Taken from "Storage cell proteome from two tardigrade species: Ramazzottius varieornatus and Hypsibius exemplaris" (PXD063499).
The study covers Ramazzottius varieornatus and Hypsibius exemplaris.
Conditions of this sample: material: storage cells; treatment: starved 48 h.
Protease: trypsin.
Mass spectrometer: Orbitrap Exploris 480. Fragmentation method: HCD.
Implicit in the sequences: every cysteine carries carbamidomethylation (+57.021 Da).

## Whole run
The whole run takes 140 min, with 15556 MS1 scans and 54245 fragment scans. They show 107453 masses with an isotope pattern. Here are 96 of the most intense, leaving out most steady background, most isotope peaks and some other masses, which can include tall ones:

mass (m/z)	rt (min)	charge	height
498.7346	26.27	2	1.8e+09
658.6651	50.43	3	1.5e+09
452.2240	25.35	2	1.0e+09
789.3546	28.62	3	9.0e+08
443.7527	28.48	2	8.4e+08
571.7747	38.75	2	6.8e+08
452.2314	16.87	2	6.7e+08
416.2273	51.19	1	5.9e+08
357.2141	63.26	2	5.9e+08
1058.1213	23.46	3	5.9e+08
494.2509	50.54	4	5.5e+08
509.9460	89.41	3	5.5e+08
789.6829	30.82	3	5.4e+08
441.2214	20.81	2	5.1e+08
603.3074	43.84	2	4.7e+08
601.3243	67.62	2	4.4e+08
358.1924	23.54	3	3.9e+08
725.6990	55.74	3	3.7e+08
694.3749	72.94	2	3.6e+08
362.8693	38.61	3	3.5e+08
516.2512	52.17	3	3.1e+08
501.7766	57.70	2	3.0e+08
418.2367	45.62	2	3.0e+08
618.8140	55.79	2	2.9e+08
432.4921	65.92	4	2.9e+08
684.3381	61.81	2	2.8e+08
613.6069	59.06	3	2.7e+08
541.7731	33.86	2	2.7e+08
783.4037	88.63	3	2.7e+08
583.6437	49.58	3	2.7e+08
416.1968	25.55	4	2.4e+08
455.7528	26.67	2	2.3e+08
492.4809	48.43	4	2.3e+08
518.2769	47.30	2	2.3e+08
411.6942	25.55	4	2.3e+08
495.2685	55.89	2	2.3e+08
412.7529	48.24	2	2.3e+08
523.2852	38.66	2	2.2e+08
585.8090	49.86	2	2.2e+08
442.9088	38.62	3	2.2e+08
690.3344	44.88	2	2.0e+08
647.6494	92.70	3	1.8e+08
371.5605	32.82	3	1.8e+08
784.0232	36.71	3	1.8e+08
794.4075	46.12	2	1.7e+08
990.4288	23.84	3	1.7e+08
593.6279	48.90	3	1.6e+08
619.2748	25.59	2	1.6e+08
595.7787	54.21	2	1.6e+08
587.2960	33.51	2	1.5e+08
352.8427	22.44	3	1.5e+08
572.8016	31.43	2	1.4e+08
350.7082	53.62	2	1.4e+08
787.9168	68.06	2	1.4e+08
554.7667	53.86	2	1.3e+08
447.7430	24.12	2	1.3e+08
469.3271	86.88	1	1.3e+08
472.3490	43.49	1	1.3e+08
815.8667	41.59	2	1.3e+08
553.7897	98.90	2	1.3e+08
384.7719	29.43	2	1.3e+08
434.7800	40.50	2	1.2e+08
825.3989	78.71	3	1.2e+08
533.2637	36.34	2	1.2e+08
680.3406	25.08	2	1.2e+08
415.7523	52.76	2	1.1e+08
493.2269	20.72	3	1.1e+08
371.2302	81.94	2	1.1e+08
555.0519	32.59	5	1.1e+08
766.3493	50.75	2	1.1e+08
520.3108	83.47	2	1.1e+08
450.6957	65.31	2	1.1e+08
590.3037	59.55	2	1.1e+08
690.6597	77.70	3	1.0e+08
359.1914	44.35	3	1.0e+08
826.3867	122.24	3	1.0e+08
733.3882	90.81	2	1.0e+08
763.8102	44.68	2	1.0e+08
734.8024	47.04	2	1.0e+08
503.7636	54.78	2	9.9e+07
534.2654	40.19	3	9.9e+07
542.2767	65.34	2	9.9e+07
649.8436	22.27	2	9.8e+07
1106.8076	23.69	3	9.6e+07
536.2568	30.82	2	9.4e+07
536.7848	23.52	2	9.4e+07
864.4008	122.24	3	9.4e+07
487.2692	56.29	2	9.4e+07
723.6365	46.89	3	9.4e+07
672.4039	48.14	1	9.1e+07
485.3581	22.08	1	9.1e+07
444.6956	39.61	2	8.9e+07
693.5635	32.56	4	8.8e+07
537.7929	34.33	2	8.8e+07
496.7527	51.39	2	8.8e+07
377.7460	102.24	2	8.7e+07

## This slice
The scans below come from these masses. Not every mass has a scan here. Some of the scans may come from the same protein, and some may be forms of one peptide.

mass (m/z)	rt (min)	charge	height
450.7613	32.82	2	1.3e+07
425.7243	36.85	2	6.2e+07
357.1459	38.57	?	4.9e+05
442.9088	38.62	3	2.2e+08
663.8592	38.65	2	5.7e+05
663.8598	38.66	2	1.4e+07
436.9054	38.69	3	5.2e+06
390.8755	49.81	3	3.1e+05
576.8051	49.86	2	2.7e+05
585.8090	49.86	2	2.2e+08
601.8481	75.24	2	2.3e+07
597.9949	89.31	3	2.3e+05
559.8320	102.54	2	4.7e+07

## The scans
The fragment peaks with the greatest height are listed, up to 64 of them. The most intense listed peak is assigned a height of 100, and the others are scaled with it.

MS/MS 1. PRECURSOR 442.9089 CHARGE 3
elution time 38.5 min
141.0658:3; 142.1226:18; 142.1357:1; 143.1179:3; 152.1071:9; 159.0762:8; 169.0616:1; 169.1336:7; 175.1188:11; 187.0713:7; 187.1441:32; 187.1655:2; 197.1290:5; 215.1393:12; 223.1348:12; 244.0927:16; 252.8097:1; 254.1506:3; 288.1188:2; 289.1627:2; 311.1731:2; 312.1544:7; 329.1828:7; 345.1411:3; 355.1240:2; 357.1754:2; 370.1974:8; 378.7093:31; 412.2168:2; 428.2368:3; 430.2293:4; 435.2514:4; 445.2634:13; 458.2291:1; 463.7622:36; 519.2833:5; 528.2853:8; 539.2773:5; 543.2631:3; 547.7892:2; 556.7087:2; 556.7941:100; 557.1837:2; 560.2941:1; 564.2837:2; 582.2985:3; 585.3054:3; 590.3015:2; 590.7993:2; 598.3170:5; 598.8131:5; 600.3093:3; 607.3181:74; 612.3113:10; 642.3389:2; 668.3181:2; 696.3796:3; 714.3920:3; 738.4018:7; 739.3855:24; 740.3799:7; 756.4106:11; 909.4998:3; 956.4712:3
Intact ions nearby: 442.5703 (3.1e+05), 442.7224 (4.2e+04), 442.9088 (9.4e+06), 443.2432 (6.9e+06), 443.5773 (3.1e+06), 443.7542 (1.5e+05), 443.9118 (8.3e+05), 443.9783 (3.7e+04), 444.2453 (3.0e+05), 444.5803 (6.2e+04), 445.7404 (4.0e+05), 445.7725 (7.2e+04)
Matched peaks:
* 175.1188 = y1
* 445.2634 = y3
* 223.1348 = y3++
* 560.2941 = y4
* 756.4106 = y6
* 378.7093 = y6++
* 435.2514 = y7++
* 463.7622 = y8++
* 528.2853 = y9++
* 556.7941 = y10++
* 607.3181 = y11++
* 215.1393 = b2
* 458.2291 = b5
* 428.2368 = y3-NH3
* 543.2631 = y4-NH3
* 738.4018 = y6-H2O
* 739.3855 = y6-NH3
* 370.1974 = y6-NH3++
* 519.2833 = y9-H2O++
* 547.7892 = y10-H2O++
* 598.3170 = y11-H2O++
* 197.1290 = b2-H2O
* 254.1506 = b3-H2O
* 187.1441 = a2
* 430.2293 = a5
* 141.0658 = int. TG-H2O
* 159.0762 = int. TG
* 169.0616 = int. GE-H2O
* 187.0713 = int. GE
* 244.0927 = int. GEG
* 288.1188 = int. TGE
* 312.1544 = int. PVD
* 345.1411 = int. TGEG
* 357.1754 = int. GEGL
* 582.2985 = int. PVDNR
* 598.8131 = y11-H2O++ M+1
Ranking:
* LTGEGLPVDNRR [0.99]
Protein: Vitellogenin (RvY_01073-1, A0A1D1UL42)

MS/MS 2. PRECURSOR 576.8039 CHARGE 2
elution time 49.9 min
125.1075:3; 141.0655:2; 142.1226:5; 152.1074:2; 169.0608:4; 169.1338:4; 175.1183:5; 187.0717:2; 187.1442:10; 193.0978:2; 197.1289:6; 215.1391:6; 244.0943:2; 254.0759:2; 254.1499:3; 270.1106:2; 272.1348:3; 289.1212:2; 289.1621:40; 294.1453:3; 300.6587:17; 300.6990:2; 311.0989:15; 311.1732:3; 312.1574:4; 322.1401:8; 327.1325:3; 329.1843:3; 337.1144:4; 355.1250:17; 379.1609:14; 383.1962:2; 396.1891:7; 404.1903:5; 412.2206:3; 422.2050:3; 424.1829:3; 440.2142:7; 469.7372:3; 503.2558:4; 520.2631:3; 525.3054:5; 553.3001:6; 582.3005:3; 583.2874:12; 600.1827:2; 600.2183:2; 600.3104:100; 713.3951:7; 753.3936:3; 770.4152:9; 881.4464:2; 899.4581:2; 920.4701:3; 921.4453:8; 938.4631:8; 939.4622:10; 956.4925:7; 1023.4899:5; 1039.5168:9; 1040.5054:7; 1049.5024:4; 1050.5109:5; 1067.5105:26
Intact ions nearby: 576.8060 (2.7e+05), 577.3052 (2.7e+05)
Compared with scan 1, this peptide measures about 174.11 Da lighter. The peaks in common include scan 1's b2 and y1. Moved by the same mass, divided by the ion's charge: scan 1's y10++ to 469.7372 (y9++ here), y11++ to 520.2631 (y10++ here).
Matched peaks:
* 175.1183 = y1
* 289.1621 = y2
* 404.1903 = y3
* 503.2558 = y4
* 600.3104 = y5
* 300.6587 = y5++
* 713.3951 = y6
* 770.4152 = y7
* 881.4464 = y8
* 938.4631 = y9
* 469.7372 = y9++
* 1039.5168 = y10
* 520.2631 = y10++
* 215.1391 = b2
* 383.1962 = b4
* 440.2142 = b5
* 553.3001 = b6
* 272.1348 = y2-NH3
* 582.3005 = y5-H2O
* 583.2874 = y5-NH3
* 753.3936 = y7-NH3
* 921.4453 = y9-NH3
* 197.1289 = b2-H2O
* 254.1499 = b3-H2O
* 422.2050 = b5-H2O
* 187.1442 = a2
* 412.2206 = a5
* 525.3054 = a6
* 141.0655 = int. GE(-h2o)-CO
* 169.0608 = int. GE(-h2o)
* 270.1106 = int. TGE(-h2o)
* 312.1574 = int. PVD
* 327.1325 = int. TGE(-h2o)G
Ranking:
* LTGE(-h2o)GLPVDNR [0.65]
Protein: Vitellogenin (RvY_01073-1, A0A1D1UL42), if the peptide is right

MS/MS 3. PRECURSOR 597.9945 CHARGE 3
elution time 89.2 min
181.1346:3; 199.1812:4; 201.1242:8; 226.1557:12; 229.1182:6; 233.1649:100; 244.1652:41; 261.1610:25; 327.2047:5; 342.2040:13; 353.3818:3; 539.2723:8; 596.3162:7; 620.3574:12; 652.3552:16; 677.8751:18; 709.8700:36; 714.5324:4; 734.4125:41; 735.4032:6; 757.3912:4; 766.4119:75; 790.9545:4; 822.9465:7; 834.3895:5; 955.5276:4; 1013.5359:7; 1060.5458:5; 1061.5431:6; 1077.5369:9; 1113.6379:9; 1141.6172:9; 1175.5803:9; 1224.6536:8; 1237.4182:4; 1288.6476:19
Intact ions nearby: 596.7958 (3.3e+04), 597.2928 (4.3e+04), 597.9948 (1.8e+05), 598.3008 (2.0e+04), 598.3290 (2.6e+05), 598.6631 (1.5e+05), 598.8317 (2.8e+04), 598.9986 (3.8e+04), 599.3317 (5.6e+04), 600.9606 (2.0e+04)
Matched peaks:
* 244.1652 = y2
* 1077.5369 = y9
* 539.2723 = y9++
* 652.3552 = y11++
* 709.8700 = y12++
* 766.4119 = y13++
* 822.9465 = y14++
* 261.1610 = b2
* 226.1557 = y2-H2O
* 327.2047 = y3-CH4SO
* 1013.5359 = y9-CH4SO
* 620.3574 = y11-CH4SO++
* 677.8751 = y12-CH4SO++
* 734.4125 = y13-CH4SO++
* 790.9545 = y14-CH4SO++
* 233.1649 = a2
* 201.1242 = int. ID-CO
* 229.1182 = int. ID
* 342.2040 = int. IID
Ranking:
* FIIDLITQRDSVM(ox)PK [0.90]
Protein: Vitellogenin (RvY_01073-1, A0A1D1UL42)

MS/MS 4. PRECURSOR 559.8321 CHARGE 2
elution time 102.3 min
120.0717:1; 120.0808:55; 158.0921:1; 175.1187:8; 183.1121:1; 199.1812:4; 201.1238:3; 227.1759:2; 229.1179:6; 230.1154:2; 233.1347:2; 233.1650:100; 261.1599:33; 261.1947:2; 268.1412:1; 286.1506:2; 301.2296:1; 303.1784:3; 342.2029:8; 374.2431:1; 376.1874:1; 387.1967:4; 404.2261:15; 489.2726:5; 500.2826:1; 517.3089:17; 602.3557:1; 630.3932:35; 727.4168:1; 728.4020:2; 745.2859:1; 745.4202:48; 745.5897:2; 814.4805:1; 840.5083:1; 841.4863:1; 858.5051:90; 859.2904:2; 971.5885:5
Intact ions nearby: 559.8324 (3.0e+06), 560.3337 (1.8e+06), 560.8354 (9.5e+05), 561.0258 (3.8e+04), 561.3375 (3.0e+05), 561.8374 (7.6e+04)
Matched peaks:
* 175.1187 = y1
* 303.1784 = y2
* 404.2261 = y3
* 517.3089 = y4
* 630.3932 = y5
* 745.4202 = y6
* 858.5051 = y7
* 971.5885 = y8
* 261.1599 = b2
* 374.2431 = b3
* 489.2726 = b4
* 602.3557 = b5
* 158.0921 = y1-NH3
* 286.1506 = y2-NH3
* 387.1967 = y3-NH3
* 500.2826 = y4-NH3
* 727.4168 = y6-H2O
* 841.4863 = y7-NH3
* 233.1650 = a2
* 199.1812 = int. II-CO
* 201.1238 = int. ID-CO
* 227.1759 = int. II
* 229.1179 = int. ID
* 230.1154 = int. TQ
* 342.2029 = int. IID
* 120.0808 = F immonium
Ranking:
* FIIDLITQR [0.99]
Protein: Vitellogenin (RvY_01073-1, A0A1D1UL42)

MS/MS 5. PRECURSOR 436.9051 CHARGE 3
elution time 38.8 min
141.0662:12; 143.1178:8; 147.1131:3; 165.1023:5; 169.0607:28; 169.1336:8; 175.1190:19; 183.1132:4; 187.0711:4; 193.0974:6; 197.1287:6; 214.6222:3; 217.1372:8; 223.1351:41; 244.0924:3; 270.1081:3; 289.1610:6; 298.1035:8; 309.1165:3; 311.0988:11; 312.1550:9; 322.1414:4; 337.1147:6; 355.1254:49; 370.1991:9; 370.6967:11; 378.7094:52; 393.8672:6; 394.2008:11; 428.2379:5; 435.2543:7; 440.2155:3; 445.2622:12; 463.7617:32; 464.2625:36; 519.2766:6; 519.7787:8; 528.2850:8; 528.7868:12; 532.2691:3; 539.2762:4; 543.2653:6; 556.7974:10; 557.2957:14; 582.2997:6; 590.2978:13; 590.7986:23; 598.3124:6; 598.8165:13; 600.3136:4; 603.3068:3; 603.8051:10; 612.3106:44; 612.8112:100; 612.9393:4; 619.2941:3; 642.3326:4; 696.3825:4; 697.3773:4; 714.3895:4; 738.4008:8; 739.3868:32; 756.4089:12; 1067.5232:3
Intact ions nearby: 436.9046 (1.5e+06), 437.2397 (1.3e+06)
Relative to scan 1, this peptide measures about 18.01 Da lighter. Recurring here: that scan's y3, y3++, y6, y6++, y7++, y8++, y9++ and y10++. Moved by the same mass, divided by the ion's charge: scan 1's b2 to 197.1287, b5 to 440.2155, y11++ to 598.3124.
Matched peaks:
* 175.1190 = y1
* 445.2622 = y3
* 223.1351 = y3++
* 756.4089 = y6
* 378.7094 = y6++
* 435.2543 = y7++
* 463.7617 = y8++
* 528.2850 = y9++
* 556.7974 = y10++
* 598.3124 = y11++
* 197.1287 = b2
* 440.2155 = b5
* 428.2379 = y3-NH3
* 214.6222 = y3-NH3++
* 543.2653 = y4-NH3
* 642.3326 = y5-NH3
* 738.4008 = y6-H2O
* 739.3868 = y6-NH3
* 370.1991 = y6-NH3++
* 519.2766 = y9-H2O++
* 169.1336 = a2
* 244.0924 = int. GEG
* 270.1081 = int. T(-h2o)GE
* 312.1550 = int. PVD
* 582.2997 = int. PVDNR
* 464.2625 = y8++ M+1
* 557.2957 = y10++ M+1
Ranking:
* LT(-h2o)GEGLPVDNRR [0.90]
Protein: Vitellogenin (RvY_01073-1, A0A1D1UL42)

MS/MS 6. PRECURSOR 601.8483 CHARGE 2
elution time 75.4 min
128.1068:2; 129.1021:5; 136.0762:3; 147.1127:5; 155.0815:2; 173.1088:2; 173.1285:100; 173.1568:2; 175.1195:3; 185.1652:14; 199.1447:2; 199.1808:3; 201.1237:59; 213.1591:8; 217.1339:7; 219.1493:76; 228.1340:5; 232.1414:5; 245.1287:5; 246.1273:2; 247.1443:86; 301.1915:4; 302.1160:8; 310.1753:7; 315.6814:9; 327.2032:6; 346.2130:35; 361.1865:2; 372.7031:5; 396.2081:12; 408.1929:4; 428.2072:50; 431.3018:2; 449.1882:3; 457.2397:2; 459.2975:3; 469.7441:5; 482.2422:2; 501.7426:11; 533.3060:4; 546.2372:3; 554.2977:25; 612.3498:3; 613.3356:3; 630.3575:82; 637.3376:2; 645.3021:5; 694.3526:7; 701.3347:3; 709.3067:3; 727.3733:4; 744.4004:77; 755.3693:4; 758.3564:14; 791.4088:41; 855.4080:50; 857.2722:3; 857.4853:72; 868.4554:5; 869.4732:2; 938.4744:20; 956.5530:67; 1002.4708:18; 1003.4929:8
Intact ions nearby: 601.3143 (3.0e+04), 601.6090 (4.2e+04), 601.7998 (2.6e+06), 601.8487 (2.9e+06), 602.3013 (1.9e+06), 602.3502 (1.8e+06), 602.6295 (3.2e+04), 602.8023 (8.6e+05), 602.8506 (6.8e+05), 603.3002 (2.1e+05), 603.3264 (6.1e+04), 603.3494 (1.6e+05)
Matched peaks:
* 175.1195 = y1
* 232.1414 = y2
* 533.3060 = y5
* 630.3575 = y6
* 315.6814 = y6++
* 744.4004 = y7
* 372.7031 = y7++
* 857.4853 = y8
* 956.5530 = y9
* 247.1443 = b2
* 346.2130 = b3
* 459.2975 = b4
* 612.3498 = y6-H2O
* 613.3356 = y6-NH3
* 727.3733 = y7-NH3
* 219.1493 = a2
* 431.3018 = a4
* 185.1652 = int. VI-CO
* 199.1447 = int. VV
* 213.1591 = int. VI
* 228.1340 = int. IN
* 327.2032 = int. VIN
Ranking:
* FVVINPTTVGR [0.99]
Protein: Vitellogenin (RvY_01073-1, A0A1D1UL42)
Apparently also in the isolation window: TVFPGM(ox)PFYK, charge 2, m/z 601.80; its peaks: y1 147.1127, b2 201.1237, y2 310.1753, y4 554.2977, y5 701.3347, y6 758.3564, y7 855.4080, y8 1002.4708

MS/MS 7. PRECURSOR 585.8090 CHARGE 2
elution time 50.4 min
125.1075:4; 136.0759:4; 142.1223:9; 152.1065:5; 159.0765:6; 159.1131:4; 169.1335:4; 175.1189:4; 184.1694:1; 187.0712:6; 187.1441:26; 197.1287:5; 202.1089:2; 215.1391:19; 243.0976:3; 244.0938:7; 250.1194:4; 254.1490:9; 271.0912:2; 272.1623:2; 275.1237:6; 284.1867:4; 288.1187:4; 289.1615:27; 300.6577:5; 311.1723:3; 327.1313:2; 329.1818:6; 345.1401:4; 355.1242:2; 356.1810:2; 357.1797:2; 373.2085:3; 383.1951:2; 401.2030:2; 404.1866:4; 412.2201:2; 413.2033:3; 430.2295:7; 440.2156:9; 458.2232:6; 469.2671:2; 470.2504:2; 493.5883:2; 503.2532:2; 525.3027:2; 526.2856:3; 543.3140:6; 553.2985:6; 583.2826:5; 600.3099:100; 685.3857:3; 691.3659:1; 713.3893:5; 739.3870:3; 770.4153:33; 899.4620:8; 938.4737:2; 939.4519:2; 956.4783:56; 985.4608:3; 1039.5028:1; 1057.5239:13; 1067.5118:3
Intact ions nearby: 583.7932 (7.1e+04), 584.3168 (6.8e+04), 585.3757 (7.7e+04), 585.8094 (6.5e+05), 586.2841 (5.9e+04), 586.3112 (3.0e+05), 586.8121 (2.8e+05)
Against scan 1, the neutral mass is about 156.10 Da lighter. Recurring here: scan 1's b2, b5 and y1. Shifted by that mass, divided by the ion's charge: scan 1's y3 to 289.1615 (y2 here), y4 to 404.1866 (y3 here), y6 to 600.3099 (y5 here), y6++ to 300.6577 (y5++ here).
Matched peaks:
* 175.1189 = y1
* 289.1615 = y2
* 404.1866 = y3
* 503.2532 = y4
* 600.3099 = y5
* 300.6577 = y5++
* 713.3893 = y6
* 770.4153 = y7
* 899.4620 = y8
* 956.4783 = y9
* 1057.5239 = y10
* 215.1391 = b2
* 272.1623 = b3
* 401.2030 = b4
* 458.2232 = b5
* 583.2826 = y5-NH3
* 938.4737 = y9-H2O
* 939.4519 = y9-NH3
* 197.1287 = b2-H2O
* 254.1490 = b3-H2O
* 383.1951 = b4-H2O
* 440.2156 = b5-H2O
* 553.2985 = b6-H2O
* 187.1441 = a2
* 373.2085 = a4
* 430.2295 = a5
* 159.0765 = int. TG
* 187.0712 = int. GE
* 244.0938 = int. GEG
* 288.1187 = int. TGE
* 345.1401 = int. TGEG
Ranking:
* LTGEGLPVDNR [0.99]
Protein: Vitellogenin (RvY_01073-1, A0A1D1UL42)

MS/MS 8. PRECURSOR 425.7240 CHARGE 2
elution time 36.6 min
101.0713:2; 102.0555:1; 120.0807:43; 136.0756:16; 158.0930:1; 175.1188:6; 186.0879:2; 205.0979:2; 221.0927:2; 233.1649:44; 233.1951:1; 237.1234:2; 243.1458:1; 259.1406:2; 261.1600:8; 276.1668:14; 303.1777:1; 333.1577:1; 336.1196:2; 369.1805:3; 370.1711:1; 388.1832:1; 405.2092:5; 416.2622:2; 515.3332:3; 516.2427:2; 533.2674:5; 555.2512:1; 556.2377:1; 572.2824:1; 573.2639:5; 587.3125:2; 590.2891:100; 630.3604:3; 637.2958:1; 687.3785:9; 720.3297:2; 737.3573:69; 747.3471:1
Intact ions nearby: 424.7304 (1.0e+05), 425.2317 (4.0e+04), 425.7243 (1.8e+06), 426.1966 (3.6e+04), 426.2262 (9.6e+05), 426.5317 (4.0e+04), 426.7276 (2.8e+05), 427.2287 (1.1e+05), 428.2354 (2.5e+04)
Matched peaks:
* 175.1188 = y1
* 276.1668 = y2
* 405.2092 = y3
* 533.2674 = y4
* 590.2891 = y5
* 737.3573 = y6
* 369.1805 = y6++
* 261.1600 = b2
* 158.0930 = y1-NH3
* 259.1406 = y2-NH3
* 388.1832 = y3-NH3
* 516.2427 = y4-NH3
* 572.2824 = y5-H2O
* 573.2639 = y5-NH3
* 720.3297 = y6-NH3
* 243.1458 = b2-H2O
* 233.1649 = a2
* 186.0879 = int. GQ
* 205.0979 = int. FG
* 333.1577 = int. FGQ
* 101.0713 = Q immonium
* 102.0555 = E immonium
* 120.0807 = F immonium
Ranking:
* IFGQETR [0.99]
Protein: Vitellogenin (RvY_01073-1, A0A1D1UL42)

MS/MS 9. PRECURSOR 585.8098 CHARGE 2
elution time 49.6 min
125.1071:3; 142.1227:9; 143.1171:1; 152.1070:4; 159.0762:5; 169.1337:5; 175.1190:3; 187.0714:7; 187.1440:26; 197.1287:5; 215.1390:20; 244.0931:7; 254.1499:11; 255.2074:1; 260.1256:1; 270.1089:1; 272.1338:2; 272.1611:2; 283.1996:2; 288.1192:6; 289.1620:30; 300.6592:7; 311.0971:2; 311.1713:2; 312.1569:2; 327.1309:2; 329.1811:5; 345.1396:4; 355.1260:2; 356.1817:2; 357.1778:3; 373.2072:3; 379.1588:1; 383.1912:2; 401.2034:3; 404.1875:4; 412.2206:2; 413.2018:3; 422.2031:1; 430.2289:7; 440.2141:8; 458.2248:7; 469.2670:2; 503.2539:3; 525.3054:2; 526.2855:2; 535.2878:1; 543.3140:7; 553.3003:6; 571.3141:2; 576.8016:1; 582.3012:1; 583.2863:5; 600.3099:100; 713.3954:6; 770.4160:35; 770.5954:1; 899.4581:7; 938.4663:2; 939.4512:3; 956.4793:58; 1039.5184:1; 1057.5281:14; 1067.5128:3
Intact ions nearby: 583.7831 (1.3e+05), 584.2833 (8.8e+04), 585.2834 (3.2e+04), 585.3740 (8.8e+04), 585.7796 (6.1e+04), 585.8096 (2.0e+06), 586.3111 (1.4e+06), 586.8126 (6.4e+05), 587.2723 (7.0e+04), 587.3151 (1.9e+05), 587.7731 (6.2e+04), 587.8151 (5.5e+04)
The same precursor as scan 7. The peaks in common include scan 7's y4, y5, y5++, y6, y7, y8, y9 and y10.
Matched peaks:
* 175.1190 = y1
* 289.1620 = y2
* 404.1875 = y3
* 503.2539 = y4
* 600.3099 = y5
* 300.6592 = y5++
* 713.3954 = y6
* 770.4160 = y7
* 899.4581 = y8
* 956.4793 = y9
* 1057.5281 = y10
* 215.1390 = b2
* 272.1611 = b3
* 401.2034 = b4
* 458.2248 = b5
* 571.3141 = b6
* 272.1338 = y2-NH3
* 582.3012 = y5-H2O
* 583.2863 = y5-NH3
* 938.4663 = y9-H2O
* 939.4512 = y9-NH3
* 1039.5184 = y10-H2O
* 197.1287 = b2-H2O
* 254.1499 = b3-H2O
* 383.1912 = b4-H2O
* 440.2141 = b5-H2O
* 553.3003 = b6-H2O
* 187.1440 = a2
* 373.2072 = a4
* 430.2289 = a5
* 543.3140 = a6
* 576.8016 = parent-H2O++
* 159.0762 = int. TG
* 187.0714 = int. GE
* 244.0931 = int. GEG
* 270.1089 = int. TGE-H2O
* 288.1192 = int. TGE
* 312.1569 = int. PVD
* 345.1396 = int. TGEG
* 357.1778 = int. GEGL
Ranking:
* LTGEGLPVDNR [0.99]
Protein: Vitellogenin (RvY_01073-1, A0A1D1UL42)

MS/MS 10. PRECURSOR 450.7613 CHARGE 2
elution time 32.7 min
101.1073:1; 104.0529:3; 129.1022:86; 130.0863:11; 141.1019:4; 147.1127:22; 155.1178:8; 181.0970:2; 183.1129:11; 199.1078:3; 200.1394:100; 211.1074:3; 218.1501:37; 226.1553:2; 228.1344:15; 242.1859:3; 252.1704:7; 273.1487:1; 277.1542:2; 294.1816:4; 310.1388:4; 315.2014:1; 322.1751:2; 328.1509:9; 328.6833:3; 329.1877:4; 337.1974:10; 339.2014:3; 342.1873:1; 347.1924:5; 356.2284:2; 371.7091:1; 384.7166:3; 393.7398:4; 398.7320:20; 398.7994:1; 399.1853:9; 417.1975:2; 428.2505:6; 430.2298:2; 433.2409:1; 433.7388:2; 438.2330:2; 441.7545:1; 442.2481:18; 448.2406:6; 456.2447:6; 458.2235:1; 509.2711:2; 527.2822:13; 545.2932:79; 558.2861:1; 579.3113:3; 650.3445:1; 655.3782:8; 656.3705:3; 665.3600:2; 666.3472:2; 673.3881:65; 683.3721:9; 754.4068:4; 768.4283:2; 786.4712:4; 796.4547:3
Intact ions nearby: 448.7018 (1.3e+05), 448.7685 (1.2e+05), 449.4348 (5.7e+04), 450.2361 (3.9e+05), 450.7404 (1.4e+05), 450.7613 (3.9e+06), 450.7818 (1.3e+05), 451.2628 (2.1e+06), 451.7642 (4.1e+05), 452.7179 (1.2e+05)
Matched peaks:
* 147.1127 = y1
* 218.1501 = y2
* 347.1924 = y3
* 448.2406 = y4
* 545.2932 = y5
* 273.1487 = y5++
* 673.3881 = y6
* 337.1974 = y6++
* 786.4712 = y7
* 393.7398 = y7++
* 228.1344 = b2
* 356.2284 = b3
* 683.3721 = b6
* 342.1873 = b6++
* 754.4068 = b7
* 129.1022 = y1-H2O
* 130.0863 = y1-NH3
* 430.2298 = y4-H2O
* 527.2822 = y5-H2O
* 655.3782 = y6-H2O
* 328.6833 = y6-NH3++
* 211.1074 = b2-NH3
* 339.2014 = b3-NH3
* 665.3600 = b6-H2O
* 666.3472 = b6-NH3
* 200.1394 = a2
* 441.7545 = parent-H2O++
* 442.2481 = parent-NH3++
* 181.0970 = int. PT-H2O
* 199.1078 = int. PT
* 226.1553 = int. KP
* 242.1859 = int. IK
* 310.1388 = int. PTE-H2O
* 328.1509 = int. PTE
* 399.1853 = int. PTEA
* 456.2447 = int. KPTE
* 101.1073 = K immonium
Ranking:
* NIKPTEAK [0.99]
Protein: Vitellogenin (RvY_01073-1, A0A1D1UL42)

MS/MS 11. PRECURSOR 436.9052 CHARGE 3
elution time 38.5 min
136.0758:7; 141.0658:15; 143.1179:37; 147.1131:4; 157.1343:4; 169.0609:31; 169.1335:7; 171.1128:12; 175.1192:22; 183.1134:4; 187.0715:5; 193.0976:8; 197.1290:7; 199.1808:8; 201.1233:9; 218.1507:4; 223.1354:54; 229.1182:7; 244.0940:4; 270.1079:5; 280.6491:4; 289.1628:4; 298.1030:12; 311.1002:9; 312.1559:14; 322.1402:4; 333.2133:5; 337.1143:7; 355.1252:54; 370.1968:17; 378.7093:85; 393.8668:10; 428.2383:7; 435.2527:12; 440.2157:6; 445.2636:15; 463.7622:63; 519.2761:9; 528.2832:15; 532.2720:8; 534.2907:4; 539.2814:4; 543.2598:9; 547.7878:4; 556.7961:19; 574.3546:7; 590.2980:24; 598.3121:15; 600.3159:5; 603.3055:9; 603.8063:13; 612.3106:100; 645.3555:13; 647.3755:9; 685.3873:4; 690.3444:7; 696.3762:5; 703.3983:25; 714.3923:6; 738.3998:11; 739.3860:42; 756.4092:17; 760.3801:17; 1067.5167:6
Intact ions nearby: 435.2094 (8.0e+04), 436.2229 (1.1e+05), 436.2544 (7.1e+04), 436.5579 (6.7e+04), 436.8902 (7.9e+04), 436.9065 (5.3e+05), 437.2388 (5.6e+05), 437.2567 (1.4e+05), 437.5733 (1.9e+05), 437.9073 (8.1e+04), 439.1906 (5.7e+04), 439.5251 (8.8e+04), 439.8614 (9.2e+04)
Same precursor as scan 5 and at about the same time. Recurring here: scan 5's y3++, y6, y6++, y7++, y8++, y9++, y10++ and y11++.
Matched peaks:
* 175.1192 = y1
* 445.2636 = y3
* 223.1354 = y3++
* 280.6491 = y4++
* 756.4092 = y6
* 378.7093 = y6++
* 435.2527 = y7++
* 463.7622 = y8++
* 528.2832 = y9++
* 556.7961 = y10++
* 598.3121 = y11++
* 197.1290 = b2
* 440.2157 = b5
* 428.2383 = y3-NH3
* 543.2598 = y4-NH3
* 738.3998 = y6-H2O
* 739.3860 = y6-NH3
* 370.1968 = y6-NH3++
* 519.2761 = y9-H2O++
* 547.7878 = y10-H2O++
* 169.1335 = a2
* 141.0658 = int. T(-h2o)G
* 143.1179 = int. GL-CO
* 169.0609 = int. GE-H2O
* 171.1128 = int. GL
* 187.0715 = int. GE
* 244.0940 = int. GEG
* 270.1079 = int. T(-h2o)GE
* 312.1559 = int. PVD
Ranking:
* LT(-h2o)GEGLPVDNRR [0.85]
Protein: Vitellogenin (RvY_01073-1, A0A1D1UL42)

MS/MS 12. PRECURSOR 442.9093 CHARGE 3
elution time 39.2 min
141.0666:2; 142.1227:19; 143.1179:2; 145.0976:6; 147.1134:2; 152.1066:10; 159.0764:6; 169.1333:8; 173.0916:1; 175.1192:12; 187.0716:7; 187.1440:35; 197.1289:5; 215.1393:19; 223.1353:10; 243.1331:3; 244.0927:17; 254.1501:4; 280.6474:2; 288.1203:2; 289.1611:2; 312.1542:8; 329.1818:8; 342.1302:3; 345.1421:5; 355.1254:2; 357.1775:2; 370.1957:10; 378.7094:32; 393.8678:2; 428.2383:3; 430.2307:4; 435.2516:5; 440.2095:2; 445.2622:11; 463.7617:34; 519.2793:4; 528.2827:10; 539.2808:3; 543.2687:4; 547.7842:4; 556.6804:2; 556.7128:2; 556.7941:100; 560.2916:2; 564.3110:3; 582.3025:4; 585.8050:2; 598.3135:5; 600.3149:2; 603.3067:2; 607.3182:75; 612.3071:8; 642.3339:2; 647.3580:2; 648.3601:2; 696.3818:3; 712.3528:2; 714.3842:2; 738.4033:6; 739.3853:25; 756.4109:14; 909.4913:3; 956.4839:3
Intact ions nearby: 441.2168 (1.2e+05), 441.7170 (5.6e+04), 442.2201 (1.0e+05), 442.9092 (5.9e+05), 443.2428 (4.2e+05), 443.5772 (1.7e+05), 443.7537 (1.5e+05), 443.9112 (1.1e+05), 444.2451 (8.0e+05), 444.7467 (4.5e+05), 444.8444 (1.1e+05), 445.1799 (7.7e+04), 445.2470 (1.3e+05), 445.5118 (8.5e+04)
Same precursor as scan 1. The peaks in common include scan 1's y4, y6, y6++, y7++, y8++, y9++, y10++ and y11++.
Matched peaks:
* 175.1192 = y1
* 445.2622 = y3
* 223.1353 = y3++
* 560.2916 = y4
* 280.6474 = y4++
* 756.4109 = y6
* 378.7094 = y6++
* 435.2516 = y7++
* 463.7617 = y8++
* 528.2827 = y9++
* 556.7941 = y10++
* 607.3182 = y11++
* 215.1393 = b2
* 428.2383 = y3-NH3
* 543.2687 = y4-NH3
* 642.3339 = y5-NH3
* 738.4033 = y6-H2O
* 739.3853 = y6-NH3
* 370.1957 = y6-NH3++
* 909.4913 = y8-NH3
* 519.2793 = y9-H2O++
* 547.7842 = y10-H2O++
* 598.3135 = y11-H2O++
* 197.1289 = b2-H2O
* 254.1501 = b3-H2O
* 440.2095 = b5-H2O
* 187.1440 = a2
* 141.0666 = int. TG-H2O
* 159.0764 = int. TG
* 187.0716 = int. GE
* 244.0927 = int. GEG
* 288.1203 = int. TGE
* 312.1542 = int. PVD
* 345.1421 = int. TGEG
* 357.1775 = int. GEGL
* 582.3025 = int. PVDNR
Ranking:
* LTGEGLPVDNRR [0.99]
Protein: Vitellogenin (RvY_01073-1, A0A1D1UL42)

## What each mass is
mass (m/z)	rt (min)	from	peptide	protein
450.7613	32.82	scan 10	NIKPTEAK	Vitellogenin (A0A1D1UL42)
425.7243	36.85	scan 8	IFGQETR	Vitellogenin (A0A1D1UL42)
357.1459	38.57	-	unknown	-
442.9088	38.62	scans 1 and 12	LTGEGLPVDNRR	Vitellogenin (A0A1D1UL42)
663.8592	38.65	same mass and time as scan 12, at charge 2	LTGEGLPVDNRR	Vitellogenin (A0A1D1UL42)
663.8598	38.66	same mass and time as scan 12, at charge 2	LTGEGLPVDNRR	Vitellogenin (A0A1D1UL42)
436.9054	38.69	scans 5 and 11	LT(-h2o)GEGLPVDNRR	Vitellogenin (A0A1D1UL42)
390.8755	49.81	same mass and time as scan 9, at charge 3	LTGEGLPVDNR	Vitellogenin (A0A1D1UL42)
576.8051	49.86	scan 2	LTGE(-h2o)GLPVDNR (uncertain)	Vitellogenin (A0A1D1UL42), if the peptide is right
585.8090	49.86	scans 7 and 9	LTGEGLPVDNR	Vitellogenin (A0A1D1UL42)
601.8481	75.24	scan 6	FVVINPTTVGR	Vitellogenin (A0A1D1UL42)
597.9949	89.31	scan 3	FIIDLITQRDSVM(ox)PK	Vitellogenin (A0A1D1UL42)
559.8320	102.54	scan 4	FIIDLITQR	Vitellogenin (A0A1D1UL42)

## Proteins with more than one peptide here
- Scans 1, 3, 4, 5, 6, 7, 8, 9, 10, 11 and 12: 7 peptides of Vitellogenin (RvY_01073-1, A0A1D1UL42). These scans cover residues 889-896 and 906-950 of its 1785 residues. Scan 2 may belong here too.